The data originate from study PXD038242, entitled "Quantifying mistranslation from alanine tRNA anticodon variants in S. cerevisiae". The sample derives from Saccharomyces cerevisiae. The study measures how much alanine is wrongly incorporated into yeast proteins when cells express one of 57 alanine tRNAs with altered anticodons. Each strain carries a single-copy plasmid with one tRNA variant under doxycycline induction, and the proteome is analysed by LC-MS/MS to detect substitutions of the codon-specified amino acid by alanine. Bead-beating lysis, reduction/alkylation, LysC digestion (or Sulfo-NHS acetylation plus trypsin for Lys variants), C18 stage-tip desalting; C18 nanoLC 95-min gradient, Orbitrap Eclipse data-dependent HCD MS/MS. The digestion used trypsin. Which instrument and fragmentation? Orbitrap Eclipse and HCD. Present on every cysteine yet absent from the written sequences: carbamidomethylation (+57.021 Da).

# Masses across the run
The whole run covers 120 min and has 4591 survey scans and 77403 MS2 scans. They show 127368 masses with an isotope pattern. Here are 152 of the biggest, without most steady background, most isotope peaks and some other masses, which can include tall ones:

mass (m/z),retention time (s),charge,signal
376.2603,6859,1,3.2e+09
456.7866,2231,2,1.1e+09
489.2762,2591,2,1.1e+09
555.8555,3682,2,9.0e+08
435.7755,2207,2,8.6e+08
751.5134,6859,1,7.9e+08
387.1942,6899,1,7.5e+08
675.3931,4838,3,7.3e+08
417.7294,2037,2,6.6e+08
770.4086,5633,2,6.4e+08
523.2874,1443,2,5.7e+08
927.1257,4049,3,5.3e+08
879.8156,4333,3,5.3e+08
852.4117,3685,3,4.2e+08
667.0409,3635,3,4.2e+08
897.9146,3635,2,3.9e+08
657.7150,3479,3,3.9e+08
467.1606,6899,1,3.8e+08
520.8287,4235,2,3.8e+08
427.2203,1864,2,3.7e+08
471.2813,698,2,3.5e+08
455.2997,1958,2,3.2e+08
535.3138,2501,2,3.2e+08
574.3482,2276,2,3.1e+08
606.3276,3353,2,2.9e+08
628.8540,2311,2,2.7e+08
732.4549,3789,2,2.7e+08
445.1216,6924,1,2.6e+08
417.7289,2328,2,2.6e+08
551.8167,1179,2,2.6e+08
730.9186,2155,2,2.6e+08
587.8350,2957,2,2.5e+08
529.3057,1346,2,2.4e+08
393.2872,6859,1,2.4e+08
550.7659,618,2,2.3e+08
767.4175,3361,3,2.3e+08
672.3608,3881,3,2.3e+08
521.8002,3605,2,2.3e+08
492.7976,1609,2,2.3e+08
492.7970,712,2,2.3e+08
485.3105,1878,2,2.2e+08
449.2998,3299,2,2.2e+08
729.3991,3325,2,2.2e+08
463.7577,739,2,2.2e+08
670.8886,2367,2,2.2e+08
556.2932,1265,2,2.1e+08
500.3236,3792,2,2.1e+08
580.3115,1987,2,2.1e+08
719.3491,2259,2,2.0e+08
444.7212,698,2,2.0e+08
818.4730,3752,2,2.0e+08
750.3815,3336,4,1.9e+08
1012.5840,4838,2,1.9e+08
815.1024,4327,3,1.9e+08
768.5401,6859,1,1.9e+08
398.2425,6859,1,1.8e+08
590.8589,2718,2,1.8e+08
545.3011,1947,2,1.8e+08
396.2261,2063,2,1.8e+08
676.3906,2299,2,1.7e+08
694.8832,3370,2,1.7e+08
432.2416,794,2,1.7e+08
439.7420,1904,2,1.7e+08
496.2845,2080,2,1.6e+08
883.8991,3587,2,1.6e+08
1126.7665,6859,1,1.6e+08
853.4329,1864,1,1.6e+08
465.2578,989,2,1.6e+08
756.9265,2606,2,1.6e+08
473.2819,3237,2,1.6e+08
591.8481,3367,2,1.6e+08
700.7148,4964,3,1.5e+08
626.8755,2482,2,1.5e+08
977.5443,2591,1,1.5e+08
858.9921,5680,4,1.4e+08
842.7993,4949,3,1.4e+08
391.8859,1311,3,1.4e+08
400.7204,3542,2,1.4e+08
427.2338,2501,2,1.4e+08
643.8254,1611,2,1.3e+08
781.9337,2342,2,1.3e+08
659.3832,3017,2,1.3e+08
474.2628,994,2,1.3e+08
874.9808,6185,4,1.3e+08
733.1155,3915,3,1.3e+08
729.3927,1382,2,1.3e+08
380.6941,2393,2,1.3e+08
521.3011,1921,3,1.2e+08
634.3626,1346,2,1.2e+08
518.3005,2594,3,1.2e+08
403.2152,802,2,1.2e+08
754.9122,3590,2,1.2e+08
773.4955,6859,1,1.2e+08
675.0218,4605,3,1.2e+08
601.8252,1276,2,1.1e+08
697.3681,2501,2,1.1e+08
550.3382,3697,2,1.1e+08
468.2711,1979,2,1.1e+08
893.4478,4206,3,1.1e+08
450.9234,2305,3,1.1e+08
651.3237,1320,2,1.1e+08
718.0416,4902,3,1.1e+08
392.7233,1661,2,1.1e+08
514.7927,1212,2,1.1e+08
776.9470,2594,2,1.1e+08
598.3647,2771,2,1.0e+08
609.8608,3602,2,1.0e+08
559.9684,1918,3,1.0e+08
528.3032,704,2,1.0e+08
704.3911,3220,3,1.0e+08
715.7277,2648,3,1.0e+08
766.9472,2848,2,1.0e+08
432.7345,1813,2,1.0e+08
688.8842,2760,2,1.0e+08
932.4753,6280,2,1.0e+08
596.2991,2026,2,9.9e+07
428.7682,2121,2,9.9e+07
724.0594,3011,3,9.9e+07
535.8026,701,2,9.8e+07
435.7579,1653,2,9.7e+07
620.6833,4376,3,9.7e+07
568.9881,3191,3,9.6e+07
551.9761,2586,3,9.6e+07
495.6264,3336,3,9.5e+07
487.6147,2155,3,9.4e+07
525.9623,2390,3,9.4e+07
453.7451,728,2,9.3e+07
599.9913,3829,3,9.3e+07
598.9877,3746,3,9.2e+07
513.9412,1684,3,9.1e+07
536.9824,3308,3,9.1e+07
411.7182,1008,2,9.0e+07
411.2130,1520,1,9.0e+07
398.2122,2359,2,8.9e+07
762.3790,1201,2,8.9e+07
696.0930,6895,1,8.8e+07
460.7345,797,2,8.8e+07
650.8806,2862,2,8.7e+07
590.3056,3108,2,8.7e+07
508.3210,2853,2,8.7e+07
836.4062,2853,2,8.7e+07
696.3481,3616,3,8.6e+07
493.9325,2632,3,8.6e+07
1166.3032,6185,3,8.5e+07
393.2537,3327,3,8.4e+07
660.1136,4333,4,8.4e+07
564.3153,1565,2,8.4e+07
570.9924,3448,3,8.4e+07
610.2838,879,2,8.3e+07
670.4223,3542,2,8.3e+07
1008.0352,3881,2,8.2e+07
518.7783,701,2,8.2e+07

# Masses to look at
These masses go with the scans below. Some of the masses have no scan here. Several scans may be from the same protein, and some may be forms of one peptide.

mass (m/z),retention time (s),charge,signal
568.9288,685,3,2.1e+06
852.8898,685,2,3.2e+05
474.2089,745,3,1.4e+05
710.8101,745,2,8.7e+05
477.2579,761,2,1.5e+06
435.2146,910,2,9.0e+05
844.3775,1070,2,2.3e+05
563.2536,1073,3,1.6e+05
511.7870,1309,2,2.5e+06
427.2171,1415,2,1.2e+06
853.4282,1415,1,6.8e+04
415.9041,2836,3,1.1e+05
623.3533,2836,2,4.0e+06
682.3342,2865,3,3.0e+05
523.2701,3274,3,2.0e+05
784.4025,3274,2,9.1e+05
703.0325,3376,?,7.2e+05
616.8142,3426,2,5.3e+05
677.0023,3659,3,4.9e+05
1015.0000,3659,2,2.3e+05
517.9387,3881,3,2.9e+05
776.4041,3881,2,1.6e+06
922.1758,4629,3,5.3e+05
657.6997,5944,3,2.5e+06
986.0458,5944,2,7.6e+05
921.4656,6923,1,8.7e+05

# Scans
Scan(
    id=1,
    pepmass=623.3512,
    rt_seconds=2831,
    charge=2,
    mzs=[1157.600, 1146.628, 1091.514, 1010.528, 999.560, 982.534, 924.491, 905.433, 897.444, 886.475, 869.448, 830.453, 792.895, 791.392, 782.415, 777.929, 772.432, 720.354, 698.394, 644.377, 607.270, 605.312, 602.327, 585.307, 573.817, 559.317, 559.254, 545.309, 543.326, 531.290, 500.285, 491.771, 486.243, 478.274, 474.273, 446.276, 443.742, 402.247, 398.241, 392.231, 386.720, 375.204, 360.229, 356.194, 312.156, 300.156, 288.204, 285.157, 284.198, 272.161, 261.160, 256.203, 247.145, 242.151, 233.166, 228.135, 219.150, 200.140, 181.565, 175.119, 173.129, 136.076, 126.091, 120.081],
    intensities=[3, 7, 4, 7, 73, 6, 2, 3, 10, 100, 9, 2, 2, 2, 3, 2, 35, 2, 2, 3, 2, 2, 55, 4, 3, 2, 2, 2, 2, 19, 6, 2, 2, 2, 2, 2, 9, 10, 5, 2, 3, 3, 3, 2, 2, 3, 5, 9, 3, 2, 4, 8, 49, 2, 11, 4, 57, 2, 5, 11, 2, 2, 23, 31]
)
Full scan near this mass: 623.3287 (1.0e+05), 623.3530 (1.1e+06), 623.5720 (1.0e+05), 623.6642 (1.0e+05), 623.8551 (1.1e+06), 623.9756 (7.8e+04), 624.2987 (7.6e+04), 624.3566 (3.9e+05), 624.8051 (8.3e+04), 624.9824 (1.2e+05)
ID: VFINK[Acetyl]AENLR - confident
Ion assignments:
120.081	imm. F
126.091	imm. K(ac)-NH3
175.119	y1
200.140	IN-CO internal
219.150	a2
228.135	IN internal
233.166	FI-CO internal
242.151	K[Acetyl]A internal
247.145	b2
261.160	FI internal
285.157	NK[Acetyl] internal
288.204	y2
356.194	NK[Acetyl]A internal
360.229	b3
375.204	FIN internal
386.720	y6++
398.241	INK[Acetyl] internal
402.247	y3
443.742	y7++
446.276	a4
474.273	b4
491.771	y8-NH3++
500.285	y8++
531.290	y4
545.309	FINK[Acetyl] internal
573.817	y9++
602.327	y5
644.377	b5
698.394	b6-NH3
772.432	y6
869.448	y7-NH3
886.475	y7
982.534	y8-NH3
999.560	y8
1146.628	y9

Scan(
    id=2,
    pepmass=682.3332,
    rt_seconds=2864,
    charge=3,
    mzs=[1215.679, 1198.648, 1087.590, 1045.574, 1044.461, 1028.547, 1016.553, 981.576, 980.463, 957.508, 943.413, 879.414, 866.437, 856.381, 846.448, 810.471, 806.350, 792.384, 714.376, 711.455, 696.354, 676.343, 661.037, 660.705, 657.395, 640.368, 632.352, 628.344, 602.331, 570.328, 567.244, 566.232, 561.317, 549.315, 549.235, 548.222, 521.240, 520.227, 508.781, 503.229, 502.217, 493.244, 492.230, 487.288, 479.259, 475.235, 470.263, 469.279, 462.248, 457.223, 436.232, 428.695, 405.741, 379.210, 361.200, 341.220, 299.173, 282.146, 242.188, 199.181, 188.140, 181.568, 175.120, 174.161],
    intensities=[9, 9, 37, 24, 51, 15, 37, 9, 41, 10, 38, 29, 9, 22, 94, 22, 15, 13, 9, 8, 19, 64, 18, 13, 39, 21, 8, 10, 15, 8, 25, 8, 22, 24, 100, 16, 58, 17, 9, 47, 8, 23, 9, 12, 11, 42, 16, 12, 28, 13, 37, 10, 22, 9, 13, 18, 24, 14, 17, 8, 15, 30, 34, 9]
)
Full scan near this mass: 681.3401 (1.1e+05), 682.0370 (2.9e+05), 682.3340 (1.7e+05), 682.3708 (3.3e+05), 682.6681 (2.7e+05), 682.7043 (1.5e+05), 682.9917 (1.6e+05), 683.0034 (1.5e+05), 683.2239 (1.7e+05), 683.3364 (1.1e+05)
ID: GIQK[Acetyl]TGSSTVTSCM[Oxidation]LGGFR - confident
Ion assignments:
175.120	y1
282.146	b3-NH3
299.173	b3
361.200	y3-H2O
379.210	y3
428.695	y7++
436.232	y4
469.279	b4
549.315	y5
570.328	b5
632.352	y6-CH4SO
696.354	y6
714.376	b7
792.384	y7-CH4SO
856.381	y7
879.414	y8-CH4SO
943.413	y8
980.463	y9-CH4SO
1044.461	y9

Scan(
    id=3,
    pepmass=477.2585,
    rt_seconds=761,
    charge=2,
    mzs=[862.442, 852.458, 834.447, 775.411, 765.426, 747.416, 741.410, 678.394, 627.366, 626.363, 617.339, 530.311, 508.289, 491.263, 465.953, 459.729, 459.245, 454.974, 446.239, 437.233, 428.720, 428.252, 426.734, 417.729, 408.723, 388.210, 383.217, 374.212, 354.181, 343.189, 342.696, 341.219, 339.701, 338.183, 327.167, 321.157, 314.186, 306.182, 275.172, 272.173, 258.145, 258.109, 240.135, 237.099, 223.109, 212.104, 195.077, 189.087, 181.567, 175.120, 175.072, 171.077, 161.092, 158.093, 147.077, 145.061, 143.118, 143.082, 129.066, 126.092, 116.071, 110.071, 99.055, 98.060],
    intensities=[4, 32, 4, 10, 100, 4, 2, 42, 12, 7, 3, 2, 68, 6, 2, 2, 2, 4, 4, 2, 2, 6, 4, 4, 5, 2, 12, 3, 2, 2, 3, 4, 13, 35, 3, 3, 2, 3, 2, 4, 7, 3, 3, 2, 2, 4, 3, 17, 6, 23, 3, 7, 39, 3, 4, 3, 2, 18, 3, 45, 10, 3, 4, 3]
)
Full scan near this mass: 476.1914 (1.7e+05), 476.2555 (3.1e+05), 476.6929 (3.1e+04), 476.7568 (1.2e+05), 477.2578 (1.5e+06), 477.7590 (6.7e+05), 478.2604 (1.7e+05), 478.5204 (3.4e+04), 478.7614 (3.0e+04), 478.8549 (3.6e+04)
ID: TSSK[Acetyl]K[Acetyl]YR - fairly confident
Ion assignments:
126.092	imm. K(ac)-NH3
143.118	imm. K(ac)
147.077	SS-CO internal
158.093	y1-NH3
161.092	a2
171.077	b2-H2O
175.072	SS internal
175.120	y1
189.087	b2
240.135	SK[Acetyl]-H2O internal
258.109	b3-H2O
258.145	SK[Acetyl] internal
321.157	y2-NH3
338.183	y2
339.701	y4++
341.219	K[Acetyl]K[Acetyl] internal
374.212	y5-H2O++
383.217	y5++
417.729	y6-H2O++
426.734	y6++
428.252	SK[Acetyl]K[Acetyl] internal
491.263	y3-NH3
508.289	y3
678.394	y4
747.416	y5-H2O
765.426	y5
834.447	y6-H2O
852.458	y6

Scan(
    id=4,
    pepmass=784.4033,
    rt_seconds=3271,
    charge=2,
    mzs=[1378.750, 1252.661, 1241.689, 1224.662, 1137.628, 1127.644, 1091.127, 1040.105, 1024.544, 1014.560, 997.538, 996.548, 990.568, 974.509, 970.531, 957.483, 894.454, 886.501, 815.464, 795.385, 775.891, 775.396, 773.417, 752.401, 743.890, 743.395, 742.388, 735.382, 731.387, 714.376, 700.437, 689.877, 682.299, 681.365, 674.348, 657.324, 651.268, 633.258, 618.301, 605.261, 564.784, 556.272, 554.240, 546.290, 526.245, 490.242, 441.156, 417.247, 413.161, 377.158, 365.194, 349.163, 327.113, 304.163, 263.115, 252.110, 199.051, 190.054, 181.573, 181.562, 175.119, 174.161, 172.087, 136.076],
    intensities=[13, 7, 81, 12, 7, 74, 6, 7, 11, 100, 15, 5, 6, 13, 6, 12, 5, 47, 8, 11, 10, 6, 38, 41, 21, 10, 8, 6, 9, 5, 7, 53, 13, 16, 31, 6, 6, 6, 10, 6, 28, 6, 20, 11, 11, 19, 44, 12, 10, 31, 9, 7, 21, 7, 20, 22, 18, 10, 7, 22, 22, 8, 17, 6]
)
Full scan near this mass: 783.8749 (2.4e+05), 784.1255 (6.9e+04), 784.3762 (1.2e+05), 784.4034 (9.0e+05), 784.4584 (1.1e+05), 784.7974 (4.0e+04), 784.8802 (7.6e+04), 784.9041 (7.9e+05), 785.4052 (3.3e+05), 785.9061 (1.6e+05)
ID: [Acetyl]-M[Oxidation]HNIQLVQEIER - confident
Ion assignments:
175.119	y1
190.054	b1
252.110	HN internal
263.115	b2-CH4SO
304.163	y2
327.113	b2
365.194	HNI internal
377.158	b3-CH4SO
413.161	a3
417.247	y3
441.156	b3
490.242	b4-CH4SO
526.245	a4
546.290	y4
554.240	b4
618.301	b5-CH4SO
657.324	y5-NH3
674.348	y5
681.365	y11-NH3++
682.299	b5
689.877	y11++
731.387	b6-CH4SO
752.401	parent-CH4SO++
773.417	y6
775.396	parent-H2O++
775.891	parent-NH3++
795.385	b6
886.501	y7
894.454	b7
996.548	y8-H2O
997.538	y8-NH3
1014.560	y8
1127.644	y9
1224.662	y10-NH3
1241.689	y10
1378.750	y11

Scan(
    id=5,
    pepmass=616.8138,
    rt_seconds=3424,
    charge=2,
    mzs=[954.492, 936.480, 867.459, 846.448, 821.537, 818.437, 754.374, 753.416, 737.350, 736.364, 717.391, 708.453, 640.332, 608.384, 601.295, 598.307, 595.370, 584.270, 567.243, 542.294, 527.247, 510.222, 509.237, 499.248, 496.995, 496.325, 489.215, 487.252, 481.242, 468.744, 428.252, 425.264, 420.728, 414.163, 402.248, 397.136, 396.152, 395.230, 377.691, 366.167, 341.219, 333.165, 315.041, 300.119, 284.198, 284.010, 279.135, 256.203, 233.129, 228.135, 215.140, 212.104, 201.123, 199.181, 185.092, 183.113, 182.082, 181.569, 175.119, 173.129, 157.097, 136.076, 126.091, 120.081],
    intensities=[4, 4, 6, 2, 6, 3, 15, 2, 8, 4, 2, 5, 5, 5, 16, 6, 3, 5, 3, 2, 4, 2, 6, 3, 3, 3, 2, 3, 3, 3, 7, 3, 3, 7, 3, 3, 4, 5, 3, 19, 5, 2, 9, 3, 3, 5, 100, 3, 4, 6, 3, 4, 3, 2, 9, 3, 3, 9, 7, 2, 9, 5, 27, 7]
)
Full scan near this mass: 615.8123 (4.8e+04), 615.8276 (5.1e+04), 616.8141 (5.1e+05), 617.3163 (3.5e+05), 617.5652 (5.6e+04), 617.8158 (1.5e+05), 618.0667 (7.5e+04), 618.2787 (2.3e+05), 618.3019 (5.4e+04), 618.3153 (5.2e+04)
ID: NPDSLGK[Acetyl]ISPY - confident
Ion assignments:
126.091	imm. K(ac)-NH3
136.076	imm. Y
157.097	SP-CO internal
173.129	SL-CO internal
182.082	y1
183.113	SL-H2O internal
185.092	SP internal
201.123	SL internal
212.104	b2
228.135	GK[Acetyl] internal
256.203	K[Acetyl]I-CO internal
279.135	y2
284.198	K[Acetyl]I internal
300.119	PDS internal
341.219	LGK[Acetyl] internal
366.167	y3
377.691	b7++
396.152	b4-H2O
397.136	b4-NH3
414.163	b4
428.252	SLGK[Acetyl] internal
468.744	b9-H2O++
509.237	b5-H2O
510.222	b5-NH3
527.247	b5
567.243	b6-NH3
584.270	b6
640.332	PDSLGK[Acetyl] internal
736.364	b7-H2O
737.350	b7-NH3
754.374	b7
867.459	b8
936.480	b9-H2O
954.492	b9

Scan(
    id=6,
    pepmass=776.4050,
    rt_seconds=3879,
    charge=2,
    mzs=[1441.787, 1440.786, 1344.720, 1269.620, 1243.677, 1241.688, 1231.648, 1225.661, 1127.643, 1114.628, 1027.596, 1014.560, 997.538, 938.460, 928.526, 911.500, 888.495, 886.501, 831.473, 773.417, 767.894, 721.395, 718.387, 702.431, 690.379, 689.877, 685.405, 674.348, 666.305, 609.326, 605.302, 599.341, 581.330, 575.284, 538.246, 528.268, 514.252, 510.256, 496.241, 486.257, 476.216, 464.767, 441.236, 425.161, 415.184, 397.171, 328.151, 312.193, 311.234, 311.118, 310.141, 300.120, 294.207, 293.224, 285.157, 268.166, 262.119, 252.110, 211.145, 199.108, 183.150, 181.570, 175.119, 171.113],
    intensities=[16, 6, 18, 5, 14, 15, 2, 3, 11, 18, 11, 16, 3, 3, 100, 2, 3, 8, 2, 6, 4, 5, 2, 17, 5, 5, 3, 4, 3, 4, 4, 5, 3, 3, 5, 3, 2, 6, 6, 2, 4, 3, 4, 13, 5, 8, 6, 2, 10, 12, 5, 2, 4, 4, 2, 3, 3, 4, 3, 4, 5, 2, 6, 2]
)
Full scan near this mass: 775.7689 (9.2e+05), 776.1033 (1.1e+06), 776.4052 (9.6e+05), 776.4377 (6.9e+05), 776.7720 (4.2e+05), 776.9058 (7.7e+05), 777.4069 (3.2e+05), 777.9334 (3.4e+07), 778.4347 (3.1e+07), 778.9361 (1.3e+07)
Relative to scan 4, the neutral mass is about 16.00 Da lighter. Recurring here: that scan's y1, y5, y6, y7, y8, y9, y10 and y11++. Shifted by that mass: that scan's b2 to 311.118, b3 to 425.161, b4 to 538.246, b5 to 666.305.
ID: [Acetyl]-MHNIQLVQEIER - confident
Ion assignments:
175.119	y1
311.118	b2
425.161	b3
538.246	b4
666.305	b5
674.348	y5
689.877	y11++
690.379	y11++ M+1
767.894	parent-NH3++
773.417	y6
886.501	y7
997.538	y8-NH3
1014.560	y8
1127.643	y9
1241.688	y10

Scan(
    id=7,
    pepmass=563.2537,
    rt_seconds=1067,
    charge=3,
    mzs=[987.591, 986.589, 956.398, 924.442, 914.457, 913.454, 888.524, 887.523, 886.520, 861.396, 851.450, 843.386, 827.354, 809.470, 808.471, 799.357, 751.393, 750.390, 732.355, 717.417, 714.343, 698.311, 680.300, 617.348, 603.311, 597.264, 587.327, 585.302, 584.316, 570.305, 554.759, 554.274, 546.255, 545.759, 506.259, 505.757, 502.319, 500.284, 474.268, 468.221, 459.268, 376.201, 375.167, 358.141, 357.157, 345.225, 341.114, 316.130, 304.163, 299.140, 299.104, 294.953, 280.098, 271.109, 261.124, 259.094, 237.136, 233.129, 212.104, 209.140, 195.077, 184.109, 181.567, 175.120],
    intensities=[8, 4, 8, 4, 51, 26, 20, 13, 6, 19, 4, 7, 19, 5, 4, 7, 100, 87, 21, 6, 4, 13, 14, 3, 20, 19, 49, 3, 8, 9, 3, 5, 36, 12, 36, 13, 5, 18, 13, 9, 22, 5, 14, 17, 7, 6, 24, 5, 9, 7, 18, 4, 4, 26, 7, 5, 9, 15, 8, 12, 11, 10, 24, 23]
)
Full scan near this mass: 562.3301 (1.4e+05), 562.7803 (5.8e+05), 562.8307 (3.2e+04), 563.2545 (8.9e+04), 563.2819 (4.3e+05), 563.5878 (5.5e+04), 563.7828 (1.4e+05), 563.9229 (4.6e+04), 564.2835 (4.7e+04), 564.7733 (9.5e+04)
ID: [Gln->pyro-Glu]-QRAEETEEEEK[Acetyl]ER - confident
Ion assignments:
175.120	y1
304.163	y2
468.221	b4
474.268	y3
585.302	y4-H2O
597.264	b5
603.311	y4
680.300	b6-H2O
698.311	b6
714.343	y5-H2O
732.355	y5
799.357	a7
827.354	b7
843.386	y6-H2O
861.396	y6
956.398	b8

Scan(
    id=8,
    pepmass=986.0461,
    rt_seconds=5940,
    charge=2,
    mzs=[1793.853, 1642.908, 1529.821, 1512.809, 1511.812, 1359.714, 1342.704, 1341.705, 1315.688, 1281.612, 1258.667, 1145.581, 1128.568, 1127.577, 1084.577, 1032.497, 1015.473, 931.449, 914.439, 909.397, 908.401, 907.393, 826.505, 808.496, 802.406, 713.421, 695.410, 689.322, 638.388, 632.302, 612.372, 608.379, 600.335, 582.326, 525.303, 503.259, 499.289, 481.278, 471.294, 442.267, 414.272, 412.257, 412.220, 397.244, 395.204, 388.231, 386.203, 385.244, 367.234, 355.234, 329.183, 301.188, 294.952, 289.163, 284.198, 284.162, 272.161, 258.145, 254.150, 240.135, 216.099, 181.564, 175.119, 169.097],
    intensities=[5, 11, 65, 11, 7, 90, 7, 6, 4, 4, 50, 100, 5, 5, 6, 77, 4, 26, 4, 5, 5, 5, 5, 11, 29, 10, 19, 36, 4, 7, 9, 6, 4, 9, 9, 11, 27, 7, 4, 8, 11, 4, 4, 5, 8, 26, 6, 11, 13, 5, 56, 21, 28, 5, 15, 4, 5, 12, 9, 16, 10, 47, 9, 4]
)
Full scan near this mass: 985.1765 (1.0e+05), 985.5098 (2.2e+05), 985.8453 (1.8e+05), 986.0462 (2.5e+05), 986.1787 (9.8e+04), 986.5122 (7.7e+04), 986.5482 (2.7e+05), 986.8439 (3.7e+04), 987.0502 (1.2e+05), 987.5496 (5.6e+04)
ID: ISGAIK[Acetyl]TILTELGEDVNR - confident
Ion assignments:
175.119	y1
216.099	SGA internal
240.135	b3-H2O
254.150	K[Acetyl]T-H2O internal
258.145	b3
272.161	K[Acetyl]T internal
284.198	IK[Acetyl] internal
289.163	y2
301.188	a4
329.183	b4
355.234	AIK[Acetyl] internal
367.234	IK[Acetyl]T-H2O internal
385.244	IK[Acetyl]T internal
388.231	y3
412.257	GAIK[Acetyl] internal
414.272	a5
442.267	b5
503.259	y4
612.372	b6
632.302	y5
689.322	y6
695.410	b7-H2O
713.421	b7
802.406	y7
808.496	b8-H2O
826.505	b8
931.449	y8
1015.473	y9-NH3
1032.497	y9
1127.577	y10-H2O
1145.581	y10
1258.667	y11
1341.705	y12-H2O
1342.704	y12-H2O M+1
1359.714	y12
1511.812	y13-H2O
1512.809	y13-H2O M+1
1529.821	y13
1642.908	y14

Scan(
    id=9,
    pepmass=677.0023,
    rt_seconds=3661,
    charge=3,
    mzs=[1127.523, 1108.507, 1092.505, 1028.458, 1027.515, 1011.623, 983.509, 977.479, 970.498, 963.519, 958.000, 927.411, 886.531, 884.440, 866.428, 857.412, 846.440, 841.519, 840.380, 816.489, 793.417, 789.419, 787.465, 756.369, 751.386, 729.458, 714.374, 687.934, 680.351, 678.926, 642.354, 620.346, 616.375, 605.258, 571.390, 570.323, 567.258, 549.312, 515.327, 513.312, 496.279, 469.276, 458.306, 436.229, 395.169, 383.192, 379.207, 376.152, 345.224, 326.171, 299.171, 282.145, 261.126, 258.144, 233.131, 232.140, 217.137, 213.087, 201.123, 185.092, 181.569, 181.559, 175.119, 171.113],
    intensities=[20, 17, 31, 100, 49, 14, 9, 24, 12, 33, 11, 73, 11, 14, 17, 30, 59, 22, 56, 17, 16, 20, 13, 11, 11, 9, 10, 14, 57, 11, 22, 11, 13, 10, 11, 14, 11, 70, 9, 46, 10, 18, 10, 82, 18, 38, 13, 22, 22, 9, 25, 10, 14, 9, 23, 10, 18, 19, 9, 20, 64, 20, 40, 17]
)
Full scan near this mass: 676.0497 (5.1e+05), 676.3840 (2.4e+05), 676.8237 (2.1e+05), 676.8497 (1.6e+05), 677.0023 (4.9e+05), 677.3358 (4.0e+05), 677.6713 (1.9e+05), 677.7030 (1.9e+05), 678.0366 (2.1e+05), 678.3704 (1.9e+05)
Against scan 2, the neutral mass is about 15.99 Da lighter. The peaks in common include scan 2's b3, b4, b5, b7, y1, y3, y4 and y5. Shifted by that mass: that scan's y6 to 680.351, y7 to 840.380, y8 to 927.411, y9 to 1028.458.
ID: GIQK[Acetyl]TGSSTVTSCMLGGFR - confident
Ion assignments:
171.113	b2
175.119	y1
201.123	TV internal
282.145	b3-NH3
299.171	b3
379.207	y3
436.229	y4
469.276	b4
549.312	y5
570.323	b5
680.351	y6
714.374	b7
840.380	y7
884.440	b9-H2O
927.411	y8
977.479	y18-H2O++
983.509	b10-H2O
1028.458	y9
1127.523	y10

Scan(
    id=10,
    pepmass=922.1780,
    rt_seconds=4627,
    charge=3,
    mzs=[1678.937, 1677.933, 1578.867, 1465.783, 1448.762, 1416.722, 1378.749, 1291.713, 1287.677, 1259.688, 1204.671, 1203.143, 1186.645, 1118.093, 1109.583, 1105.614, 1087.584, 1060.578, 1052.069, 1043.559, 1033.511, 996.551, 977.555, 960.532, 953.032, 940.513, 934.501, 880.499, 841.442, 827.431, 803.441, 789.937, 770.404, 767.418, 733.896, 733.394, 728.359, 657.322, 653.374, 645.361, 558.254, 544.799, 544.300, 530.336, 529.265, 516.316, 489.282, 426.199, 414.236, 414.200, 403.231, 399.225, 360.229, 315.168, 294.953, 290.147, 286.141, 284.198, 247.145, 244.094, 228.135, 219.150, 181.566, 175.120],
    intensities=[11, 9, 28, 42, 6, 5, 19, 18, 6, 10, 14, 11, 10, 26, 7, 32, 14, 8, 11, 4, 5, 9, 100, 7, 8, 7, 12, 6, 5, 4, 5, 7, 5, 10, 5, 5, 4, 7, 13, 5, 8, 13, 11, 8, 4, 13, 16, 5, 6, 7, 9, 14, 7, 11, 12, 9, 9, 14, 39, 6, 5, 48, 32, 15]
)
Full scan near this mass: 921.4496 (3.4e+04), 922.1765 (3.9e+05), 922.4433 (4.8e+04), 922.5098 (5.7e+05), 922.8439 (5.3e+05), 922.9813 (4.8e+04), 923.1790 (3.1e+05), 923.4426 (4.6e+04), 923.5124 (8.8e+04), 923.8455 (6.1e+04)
ID: FVLK[Acetyl]DQSGK[Acetyl]VISSSVQPLNHLIDR - fairly confident
Ion assignments:
175.120	y1
219.150	a2
228.135	GK[Acetyl] internal
244.094	DQ internal
247.145	b2
284.198	LK[Acetyl] internal
286.141	K[Acetyl]D internal
290.147	y2
315.168	SGK[Acetyl] internal
360.229	b3
399.225	LK[Acetyl]D internal
403.231	y3
414.200	K[Acetyl]DQ internal
414.236	SGK[Acetyl]V internal
489.282	y8++
516.316	y4
530.336	b4
544.799	y9-NH3++
645.361	b5
653.374	y5
733.394	y13++
733.896	y13++ M+1
767.418	y6
789.937	y14++
880.499	y7
934.501	b17-NH3++
953.032	y17++
960.532	y8-NH3
977.555	y8
996.551	y18++
1052.069	y19-NH3++
1060.578	y19++
1087.584	b9
1105.614	y9
1109.583	y20-NH3++
1118.093	y20++
1186.645	b10
1203.143	y21++
1259.688	y22++
1291.713	y11
1378.749	y12
1448.762	y13-NH3
1465.783	y13
1578.867	y14
1677.933	y15
1678.937	y15 M+1

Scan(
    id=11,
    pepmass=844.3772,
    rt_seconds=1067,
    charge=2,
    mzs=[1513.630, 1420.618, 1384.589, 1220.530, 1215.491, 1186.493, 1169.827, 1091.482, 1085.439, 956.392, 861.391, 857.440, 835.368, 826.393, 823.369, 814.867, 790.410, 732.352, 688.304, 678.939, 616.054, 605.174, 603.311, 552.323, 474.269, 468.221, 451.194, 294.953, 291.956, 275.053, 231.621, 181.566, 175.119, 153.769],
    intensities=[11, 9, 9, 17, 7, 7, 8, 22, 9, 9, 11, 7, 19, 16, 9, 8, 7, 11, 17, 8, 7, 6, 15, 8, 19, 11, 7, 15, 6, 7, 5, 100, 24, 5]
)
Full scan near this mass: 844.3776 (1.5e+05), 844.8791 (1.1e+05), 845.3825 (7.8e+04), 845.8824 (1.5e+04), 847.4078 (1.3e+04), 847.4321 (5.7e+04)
The same neutral mass as scan 7, in a different charge state and at about the same time. The peaks in common include that scan's b4, b8, y1, y3, y4, y5 and y6.
ID: [Gln->pyro-Glu]-QRAEETEEEEK[Acetyl]ER - confident
Ion assignments:
175.119	y1
451.194	b4-NH3
468.221	b4
474.269	y3
603.311	y4
732.352	y5
835.368	parent-H2O++
861.391	y6
956.392	b8
1085.439	b9
1091.482	y8
1220.530	y9
1384.589	b11
1420.618	y11
1513.630	b12

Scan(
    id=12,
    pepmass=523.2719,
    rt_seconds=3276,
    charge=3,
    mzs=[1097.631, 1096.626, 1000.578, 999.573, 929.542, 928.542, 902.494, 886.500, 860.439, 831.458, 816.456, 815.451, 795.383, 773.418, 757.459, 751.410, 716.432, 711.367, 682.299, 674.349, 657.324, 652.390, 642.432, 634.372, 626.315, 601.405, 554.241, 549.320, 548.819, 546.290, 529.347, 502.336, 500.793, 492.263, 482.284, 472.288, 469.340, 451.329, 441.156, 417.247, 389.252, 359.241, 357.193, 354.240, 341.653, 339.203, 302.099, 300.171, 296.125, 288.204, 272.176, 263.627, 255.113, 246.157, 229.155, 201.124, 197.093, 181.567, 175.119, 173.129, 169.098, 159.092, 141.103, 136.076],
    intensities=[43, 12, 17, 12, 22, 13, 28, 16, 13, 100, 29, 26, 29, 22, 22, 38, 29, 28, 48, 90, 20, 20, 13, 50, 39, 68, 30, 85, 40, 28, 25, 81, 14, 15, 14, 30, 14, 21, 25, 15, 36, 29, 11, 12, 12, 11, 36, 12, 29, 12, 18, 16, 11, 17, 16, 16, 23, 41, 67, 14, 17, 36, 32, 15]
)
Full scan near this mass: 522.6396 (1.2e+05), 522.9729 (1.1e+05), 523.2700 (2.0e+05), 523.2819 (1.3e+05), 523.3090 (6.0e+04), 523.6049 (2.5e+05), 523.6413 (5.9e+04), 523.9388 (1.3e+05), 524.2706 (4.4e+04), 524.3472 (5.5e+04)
Same neutral mass as scan 4, at another charge and at about the same time. Recurring here: that scan's b5, b6, y1, y3, y4, y5, y6 and y7.
ID: [Acetyl]-M[Oxidation]HNIQLVQEIER - confident
Ion assignments:
175.119	y1
341.653	b5++
417.247	y3
441.156	b3
546.290	y4
554.241	b4
657.324	y5-NH3
674.349	y5
682.299	b5
773.418	y6
795.383	b6
886.500	y7

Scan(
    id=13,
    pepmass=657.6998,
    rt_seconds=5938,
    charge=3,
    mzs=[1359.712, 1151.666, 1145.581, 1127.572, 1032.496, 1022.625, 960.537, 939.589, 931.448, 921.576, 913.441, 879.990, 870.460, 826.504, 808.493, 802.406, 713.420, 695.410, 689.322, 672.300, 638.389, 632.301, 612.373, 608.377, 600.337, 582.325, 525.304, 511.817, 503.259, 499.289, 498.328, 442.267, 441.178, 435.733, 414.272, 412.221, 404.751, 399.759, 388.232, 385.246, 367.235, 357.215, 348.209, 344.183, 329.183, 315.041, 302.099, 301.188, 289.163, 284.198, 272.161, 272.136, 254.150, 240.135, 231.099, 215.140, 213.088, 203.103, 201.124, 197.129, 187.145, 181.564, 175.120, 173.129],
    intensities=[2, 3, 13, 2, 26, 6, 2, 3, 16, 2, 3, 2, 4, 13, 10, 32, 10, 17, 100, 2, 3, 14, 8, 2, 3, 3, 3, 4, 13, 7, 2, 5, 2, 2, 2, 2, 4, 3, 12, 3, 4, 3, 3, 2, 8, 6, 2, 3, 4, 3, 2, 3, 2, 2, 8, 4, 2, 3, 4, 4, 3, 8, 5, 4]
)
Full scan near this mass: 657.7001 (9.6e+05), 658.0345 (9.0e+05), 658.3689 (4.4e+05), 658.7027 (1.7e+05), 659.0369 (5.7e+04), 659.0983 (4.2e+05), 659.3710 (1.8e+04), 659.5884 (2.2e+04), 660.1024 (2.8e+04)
The same neutral mass as scan 8, at another charge and at about the same time. Shared peaks include scan 8's y4, y5, y6, y7, y8, y9, y10 and y12.
ID: ISGAIK[Acetyl]TILTELGEDVNR - confident
Ion assignments:
173.129	a2
175.120	y1
187.145	TI-CO internal
197.129	TI-H2O internal
201.124	b2
203.103	TE-CO internal
213.088	TE-H2O internal
215.140	TI internal
231.099	TE internal
240.135	b3-H2O
254.150	K[Acetyl]T-H2O internal
272.136	y2-NH3
272.161	K[Acetyl]T internal
284.198	IK[Acetyl] internal
289.163	y2
301.188	a4
302.099	GED internal
329.183	b4
344.183	LTE internal
348.209	b7-H2O++
357.215	b7++
367.235	IK[Acetyl]T-H2O internal
385.246	IK[Acetyl]T internal
388.232	y3
404.751	b8-H2O++
414.272	a5
442.267	b5
498.328	IK[Acetyl]TI internal
503.259	y4
511.817	b10-H2O++
612.373	b6
632.301	y5
672.300	y6-NH3
689.322	y6
695.410	b7-H2O
713.420	b7
802.406	y7
808.493	b8-H2O
826.504	b8
913.441	y8-H2O
921.576	b9-H2O
931.448	y8
939.589	b9
1022.625	b10-H2O
1032.496	y9
1127.572	y10-H2O
1145.581	y10
1151.666	b11-H2O
1359.712	y12

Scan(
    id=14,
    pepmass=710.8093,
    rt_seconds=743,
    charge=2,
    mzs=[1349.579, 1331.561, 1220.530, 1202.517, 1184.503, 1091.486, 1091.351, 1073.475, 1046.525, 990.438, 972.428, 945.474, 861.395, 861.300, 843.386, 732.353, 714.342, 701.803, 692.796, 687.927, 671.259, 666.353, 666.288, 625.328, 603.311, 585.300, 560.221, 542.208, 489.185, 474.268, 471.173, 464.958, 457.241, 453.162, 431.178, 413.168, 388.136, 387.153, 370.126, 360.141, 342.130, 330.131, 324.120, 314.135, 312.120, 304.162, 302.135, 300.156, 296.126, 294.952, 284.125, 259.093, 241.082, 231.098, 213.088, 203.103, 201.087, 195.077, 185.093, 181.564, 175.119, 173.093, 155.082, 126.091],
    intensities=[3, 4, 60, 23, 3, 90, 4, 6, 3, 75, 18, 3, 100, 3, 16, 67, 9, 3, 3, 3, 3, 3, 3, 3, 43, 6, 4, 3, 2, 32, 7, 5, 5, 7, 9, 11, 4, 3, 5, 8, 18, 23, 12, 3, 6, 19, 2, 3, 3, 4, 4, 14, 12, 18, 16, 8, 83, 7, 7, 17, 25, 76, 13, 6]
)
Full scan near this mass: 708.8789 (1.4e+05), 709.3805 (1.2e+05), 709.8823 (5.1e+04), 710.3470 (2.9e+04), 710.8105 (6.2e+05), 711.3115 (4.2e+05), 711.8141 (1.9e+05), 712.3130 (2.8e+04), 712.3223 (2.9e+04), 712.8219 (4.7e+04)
Compared with scan 7, the neutral mass is about 267.14 Da lighter. The peaks in common include that scan's y1, y2, y3, y4, y5 and y6. Shifted by that mass: scan 7's b4 to 201.087 (b2 here), b5 to 330.131 (b3 here), b6 to 431.178 (b4 here), b7 to 560.221 (b5 here).
ID: AEETEEEEK[Acetyl]ER - confident
Ion assignments:
126.091	imm. K(ac)-NH3
173.093	a2
175.119	y1
201.087	b2
203.103	ET-CO internal
213.088	ET-H2O internal
231.098	ET internal
241.082	EE-H2O internal
259.093	EE internal
300.156	EK[Acetyl] internal
302.135	a3
304.162	y2
312.120	b3-H2O
330.131	b3
342.130	EET-H2O internal
360.141	EET internal
370.126	EEE-H2O internal
388.136	EEE internal
413.168	b4-H2O
431.178	b4
457.241	y3-NH3
474.268	y3
489.185	EETE internal
542.208	b5-H2O
560.221	b5
585.300	y4-H2O
603.311	y4
666.288	y10-H2O++
671.259	b6-H2O
701.803	parent-H2O++
714.342	y5-H2O
732.353	y5
843.386	y6-H2O
861.395	y6
972.428	y7-H2O
990.438	y7
1073.475	y8-H2O
1091.486	y8
1202.517	y9-H2O
1220.530	y9
1331.561	y10-H2O
1349.579	y10

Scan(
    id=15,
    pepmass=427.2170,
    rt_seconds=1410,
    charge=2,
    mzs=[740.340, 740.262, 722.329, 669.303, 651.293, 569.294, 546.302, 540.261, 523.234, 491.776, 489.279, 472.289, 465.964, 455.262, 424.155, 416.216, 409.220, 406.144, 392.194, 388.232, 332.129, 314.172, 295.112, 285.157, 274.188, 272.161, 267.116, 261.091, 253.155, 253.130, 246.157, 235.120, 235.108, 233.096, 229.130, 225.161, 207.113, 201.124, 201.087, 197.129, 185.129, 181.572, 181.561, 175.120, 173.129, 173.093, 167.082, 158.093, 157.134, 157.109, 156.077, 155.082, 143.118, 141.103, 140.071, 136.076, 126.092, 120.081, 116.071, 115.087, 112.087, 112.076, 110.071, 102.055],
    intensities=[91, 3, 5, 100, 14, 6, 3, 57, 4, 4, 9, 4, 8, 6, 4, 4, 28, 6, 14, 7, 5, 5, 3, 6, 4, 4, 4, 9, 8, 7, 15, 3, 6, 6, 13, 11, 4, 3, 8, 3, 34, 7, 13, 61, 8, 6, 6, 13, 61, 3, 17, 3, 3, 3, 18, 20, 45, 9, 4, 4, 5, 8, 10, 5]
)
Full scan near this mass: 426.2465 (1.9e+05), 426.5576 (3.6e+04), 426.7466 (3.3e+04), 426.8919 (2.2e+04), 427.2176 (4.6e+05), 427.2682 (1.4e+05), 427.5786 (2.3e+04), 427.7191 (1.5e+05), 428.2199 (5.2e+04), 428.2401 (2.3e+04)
ID: LAEMYAR - confident
Ion assignments:
102.055	imm. E
112.087	imm. R-NH3
136.076	imm. Y
157.109	y1-H2O
157.134	a2
158.093	y1-NH3
173.093	AE-CO internal
175.120	y1
185.129	b2
201.087	AE internal
207.113	YA-CO internal
229.130	y2-NH3
233.096	EM-CO internal
235.108	YA internal
246.157	y2
261.091	EM internal
267.116	MY-CO internal
295.112	MY internal
314.172	b3
332.129	AEM internal
392.194	y3-NH3
406.144	EMY-H2O internal
409.220	y3
424.155	EMY internal
523.234	y4-NH3
540.261	y4
651.293	y5-H2O
669.303	y5
722.329	y6-H2O
740.340	y6

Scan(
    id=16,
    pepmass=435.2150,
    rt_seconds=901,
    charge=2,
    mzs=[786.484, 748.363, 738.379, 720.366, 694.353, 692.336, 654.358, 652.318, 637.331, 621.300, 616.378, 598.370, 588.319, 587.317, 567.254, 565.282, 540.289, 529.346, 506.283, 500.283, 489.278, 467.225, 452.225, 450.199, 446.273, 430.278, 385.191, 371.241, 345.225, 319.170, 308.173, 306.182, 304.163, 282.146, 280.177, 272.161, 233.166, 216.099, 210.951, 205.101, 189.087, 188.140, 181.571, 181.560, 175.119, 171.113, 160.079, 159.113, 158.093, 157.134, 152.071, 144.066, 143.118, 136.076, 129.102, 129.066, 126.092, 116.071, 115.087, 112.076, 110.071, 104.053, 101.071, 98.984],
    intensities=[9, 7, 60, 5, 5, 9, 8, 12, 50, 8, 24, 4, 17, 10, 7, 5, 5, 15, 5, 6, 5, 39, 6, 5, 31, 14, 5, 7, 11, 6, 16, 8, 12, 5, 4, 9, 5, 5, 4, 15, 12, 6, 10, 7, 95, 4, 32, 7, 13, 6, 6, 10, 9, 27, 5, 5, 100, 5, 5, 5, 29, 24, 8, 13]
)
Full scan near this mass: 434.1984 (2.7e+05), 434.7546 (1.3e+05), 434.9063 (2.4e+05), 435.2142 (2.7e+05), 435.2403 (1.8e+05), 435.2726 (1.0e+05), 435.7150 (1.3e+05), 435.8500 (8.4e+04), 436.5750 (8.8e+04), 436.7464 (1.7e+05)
ID: LAEM[Oxidation]YAR - tentative
Ion assignments:
104.053	imm. M
136.076	imm. Y
157.134	a2
158.093	y1-NH3
175.119	y1
621.300	y5-CH4SO
692.336	y6-CH4SO

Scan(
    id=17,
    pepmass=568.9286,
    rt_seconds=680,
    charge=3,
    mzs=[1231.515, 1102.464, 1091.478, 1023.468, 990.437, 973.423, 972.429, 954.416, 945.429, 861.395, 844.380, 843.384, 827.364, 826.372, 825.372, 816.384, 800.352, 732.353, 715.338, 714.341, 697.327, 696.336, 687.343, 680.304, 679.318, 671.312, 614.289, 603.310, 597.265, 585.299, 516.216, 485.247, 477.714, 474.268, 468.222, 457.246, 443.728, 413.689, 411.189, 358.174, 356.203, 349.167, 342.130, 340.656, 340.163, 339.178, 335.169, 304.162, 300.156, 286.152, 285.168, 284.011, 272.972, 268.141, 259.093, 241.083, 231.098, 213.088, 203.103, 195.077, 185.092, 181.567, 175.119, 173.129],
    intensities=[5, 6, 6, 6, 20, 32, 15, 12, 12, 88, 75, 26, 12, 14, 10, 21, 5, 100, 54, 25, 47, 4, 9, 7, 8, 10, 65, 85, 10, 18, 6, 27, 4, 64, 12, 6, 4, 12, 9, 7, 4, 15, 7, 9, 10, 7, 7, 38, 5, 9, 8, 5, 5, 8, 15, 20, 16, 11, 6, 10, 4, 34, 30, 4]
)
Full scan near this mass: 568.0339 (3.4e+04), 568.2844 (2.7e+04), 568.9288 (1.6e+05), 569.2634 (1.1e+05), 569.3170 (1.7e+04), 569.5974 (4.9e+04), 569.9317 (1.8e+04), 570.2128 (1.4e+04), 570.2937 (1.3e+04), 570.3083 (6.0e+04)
Relative to scan 11, this peptide measures about 17.02 Da heavier. Shared peaks include that scan's y1, y3, y4, y5, y6 and y8. Moved by the same mass: scan 11's b4 to 485.247, b8 to 973.423, b9 to 1102.464.
ID: QRAEETEEEEK[Acetyl]ER - confident
Ion assignments:
175.119	y1
203.103	ET-CO internal
213.088	ET-H2O internal
231.098	ET internal
241.083	EE-H2O internal
259.093	EE internal
268.141	b2-NH3
285.168	b2
286.152	y2-H2O
300.156	EK[Acetyl] internal
304.162	y2
339.178	b3-NH3
349.167	b6-H2O++
356.203	b3
358.174	b6++
413.689	b7-H2O++
457.246	y3-NH3
468.222	b4-NH3
474.268	y3
485.247	b4
585.299	y4-H2O
597.265	b5-NH3
603.310	y4
614.289	b5
687.343	a6
697.327	b6-H2O
714.341	y5-H2O
715.338	b6
732.353	y5
816.384	a7
826.372	b7-H2O
843.384	y6-H2O
844.380	b7
861.395	y6
945.429	a8
972.429	y7-H2O
973.423	b8
990.437	y7
1091.478	y8
1102.464	b9
1231.515	b10

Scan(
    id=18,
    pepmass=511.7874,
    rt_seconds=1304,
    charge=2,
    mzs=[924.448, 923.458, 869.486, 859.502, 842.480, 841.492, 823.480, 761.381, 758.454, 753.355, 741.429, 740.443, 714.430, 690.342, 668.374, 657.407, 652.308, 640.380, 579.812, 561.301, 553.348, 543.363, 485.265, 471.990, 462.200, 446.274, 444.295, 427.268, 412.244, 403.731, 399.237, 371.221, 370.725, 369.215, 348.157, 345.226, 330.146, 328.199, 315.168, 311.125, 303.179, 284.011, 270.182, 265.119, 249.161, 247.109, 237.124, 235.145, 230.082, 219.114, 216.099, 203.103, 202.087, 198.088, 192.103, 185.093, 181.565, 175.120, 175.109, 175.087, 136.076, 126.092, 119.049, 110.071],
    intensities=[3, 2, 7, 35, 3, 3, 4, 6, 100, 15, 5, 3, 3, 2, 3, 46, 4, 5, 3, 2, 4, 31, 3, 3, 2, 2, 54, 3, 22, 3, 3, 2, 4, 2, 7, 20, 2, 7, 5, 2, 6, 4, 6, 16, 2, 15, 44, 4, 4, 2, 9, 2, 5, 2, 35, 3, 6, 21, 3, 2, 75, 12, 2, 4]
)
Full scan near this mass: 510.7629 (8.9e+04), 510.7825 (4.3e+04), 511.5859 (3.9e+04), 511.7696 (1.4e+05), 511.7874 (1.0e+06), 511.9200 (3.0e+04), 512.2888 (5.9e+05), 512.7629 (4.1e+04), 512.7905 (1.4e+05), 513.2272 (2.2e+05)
ID: YTTNVVK[Acetyl]R - confident
Ion assignments:
126.092	imm. K(ac)-NH3
136.076	imm. Y
175.109	TT-CO internal
175.120	y1
185.093	TT-H2O internal
198.088	TN-H2O internal
203.103	TT internal
216.099	TN internal
237.124	a2
247.109	b2-H2O
265.119	b2
270.182	VK[Acetyl] internal
315.168	TNV internal
328.199	y2-NH3
345.226	y2
348.157	b3-H2O
370.725	y6-H2O++
371.221	y6-NH3++
427.268	y3-NH3
444.295	y3
462.200	b4-H2O
543.363	y4
640.380	y5-NH3
657.407	y5
740.443	y6-H2O
741.429	y6-NH3
758.454	y6
841.492	y7-H2O
842.480	y7-NH3
859.502	y7

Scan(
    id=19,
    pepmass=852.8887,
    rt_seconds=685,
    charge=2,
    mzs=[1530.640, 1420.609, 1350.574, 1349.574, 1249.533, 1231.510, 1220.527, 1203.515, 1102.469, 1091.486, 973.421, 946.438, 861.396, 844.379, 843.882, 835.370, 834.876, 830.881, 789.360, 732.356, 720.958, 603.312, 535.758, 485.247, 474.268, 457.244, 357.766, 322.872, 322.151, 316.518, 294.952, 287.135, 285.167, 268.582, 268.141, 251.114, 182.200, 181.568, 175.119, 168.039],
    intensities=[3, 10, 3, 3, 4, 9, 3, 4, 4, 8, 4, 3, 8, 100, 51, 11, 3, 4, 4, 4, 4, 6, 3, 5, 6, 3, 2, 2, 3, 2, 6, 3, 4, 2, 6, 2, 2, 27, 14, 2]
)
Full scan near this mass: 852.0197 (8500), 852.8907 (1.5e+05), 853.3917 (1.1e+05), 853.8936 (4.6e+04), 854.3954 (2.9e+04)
Same neutral mass as scan 17, in a different charge state and at about the same time. Shared peaks include scan 17's b9, b10, y1, y3, y4, y5, y6 and y8.
ID: QRAEETEEEEK[Acetyl]ER - confident
Ion assignments:
175.119	y1
268.141	b2-NH3
285.167	b2
287.135	y2-NH3
457.244	y3-NH3
474.268	y3
485.247	b4
603.312	y4
732.356	y5
843.882	parent-H2O++
844.379	b7
861.396	y6
973.421	b8
1091.486	y8
1102.469	b9
1203.515	a10
1220.527	y9
1231.510	b10
1349.574	y10
1350.574	y10 M+1
1420.609	y11

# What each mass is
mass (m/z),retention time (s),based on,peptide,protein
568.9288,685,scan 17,QRAEETEEEEK[Acetyl]ER,FOL2
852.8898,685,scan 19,QRAEETEEEEK[Acetyl]ER,FOL2
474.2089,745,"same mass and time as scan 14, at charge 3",AEETEEEEK[Acetyl]ER,FOL2
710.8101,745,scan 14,AEETEEEEK[Acetyl]ER,FOL2
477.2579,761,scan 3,TSSK[Acetyl]K[Acetyl]YR,TCB2
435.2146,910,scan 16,LAEM[Oxidation]YAR (only a guess),"FOL2, if the peptide is right"
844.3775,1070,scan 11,[Gln->pyro-Glu]-QRAEETEEEEK[Acetyl]ER,FOL2
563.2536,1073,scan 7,[Gln->pyro-Glu]-QRAEETEEEEK[Acetyl]ER,FOL2
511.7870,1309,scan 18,YTTNVVK[Acetyl]R,TCB2
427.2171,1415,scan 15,LAEMYAR,FOL2
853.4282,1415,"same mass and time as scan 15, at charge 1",LAEMYAR,FOL2
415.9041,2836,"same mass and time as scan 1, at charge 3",VFINK[Acetyl]AENLR,TCB2
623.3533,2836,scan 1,VFINK[Acetyl]AENLR,TCB2
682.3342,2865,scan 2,GIQK[Acetyl]TGSSTVTSCM[Oxidation]LGGFR,FOL2
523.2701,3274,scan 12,[Acetyl]-M[Oxidation]HNIQLVQEIER,FOL2
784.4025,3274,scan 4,[Acetyl]-M[Oxidation]HNIQLVQEIER,FOL2
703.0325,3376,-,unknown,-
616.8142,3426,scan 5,NPDSLGK[Acetyl]ISPY,TCB2
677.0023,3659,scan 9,GIQK[Acetyl]TGSSTVTSCMLGGFR,FOL2
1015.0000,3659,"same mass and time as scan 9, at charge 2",GIQK[Acetyl]TGSSTVTSCMLGGFR,FOL2
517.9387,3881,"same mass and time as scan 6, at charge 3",[Acetyl]-MHNIQLVQEIER,FOL2
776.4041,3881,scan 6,[Acetyl]-MHNIQLVQEIER,FOL2
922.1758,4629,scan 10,FVLK[Acetyl]DQSGK[Acetyl]VISSSVQPLNHLIDR,TCB2
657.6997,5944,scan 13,ISGAIK[Acetyl]TILTELGEDVNR,FOL2
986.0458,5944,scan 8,ISGAIK[Acetyl]TILTELGEDVNR,FOL2
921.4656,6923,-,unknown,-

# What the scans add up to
- Scans 1, 3, 5, 10 and 18: 5 peptides of Tricalbin-2 (TCB2, P48231). These scans cover residues 139-145, 585-608, 654-674 and 1109-1116 of its 1178 residues.
- Scans 2, 4, 6, 7, 8, 9, 11, 12, 13, 14, 15, 17 and 19: 6 peptides of GTP cyclohydrolase 1 (FOL2, P51601). These scans cover residues 1-12, 45-57, 61-78, 162-168 and 208-226 of its 243 residues. Scan 16 may belong here too.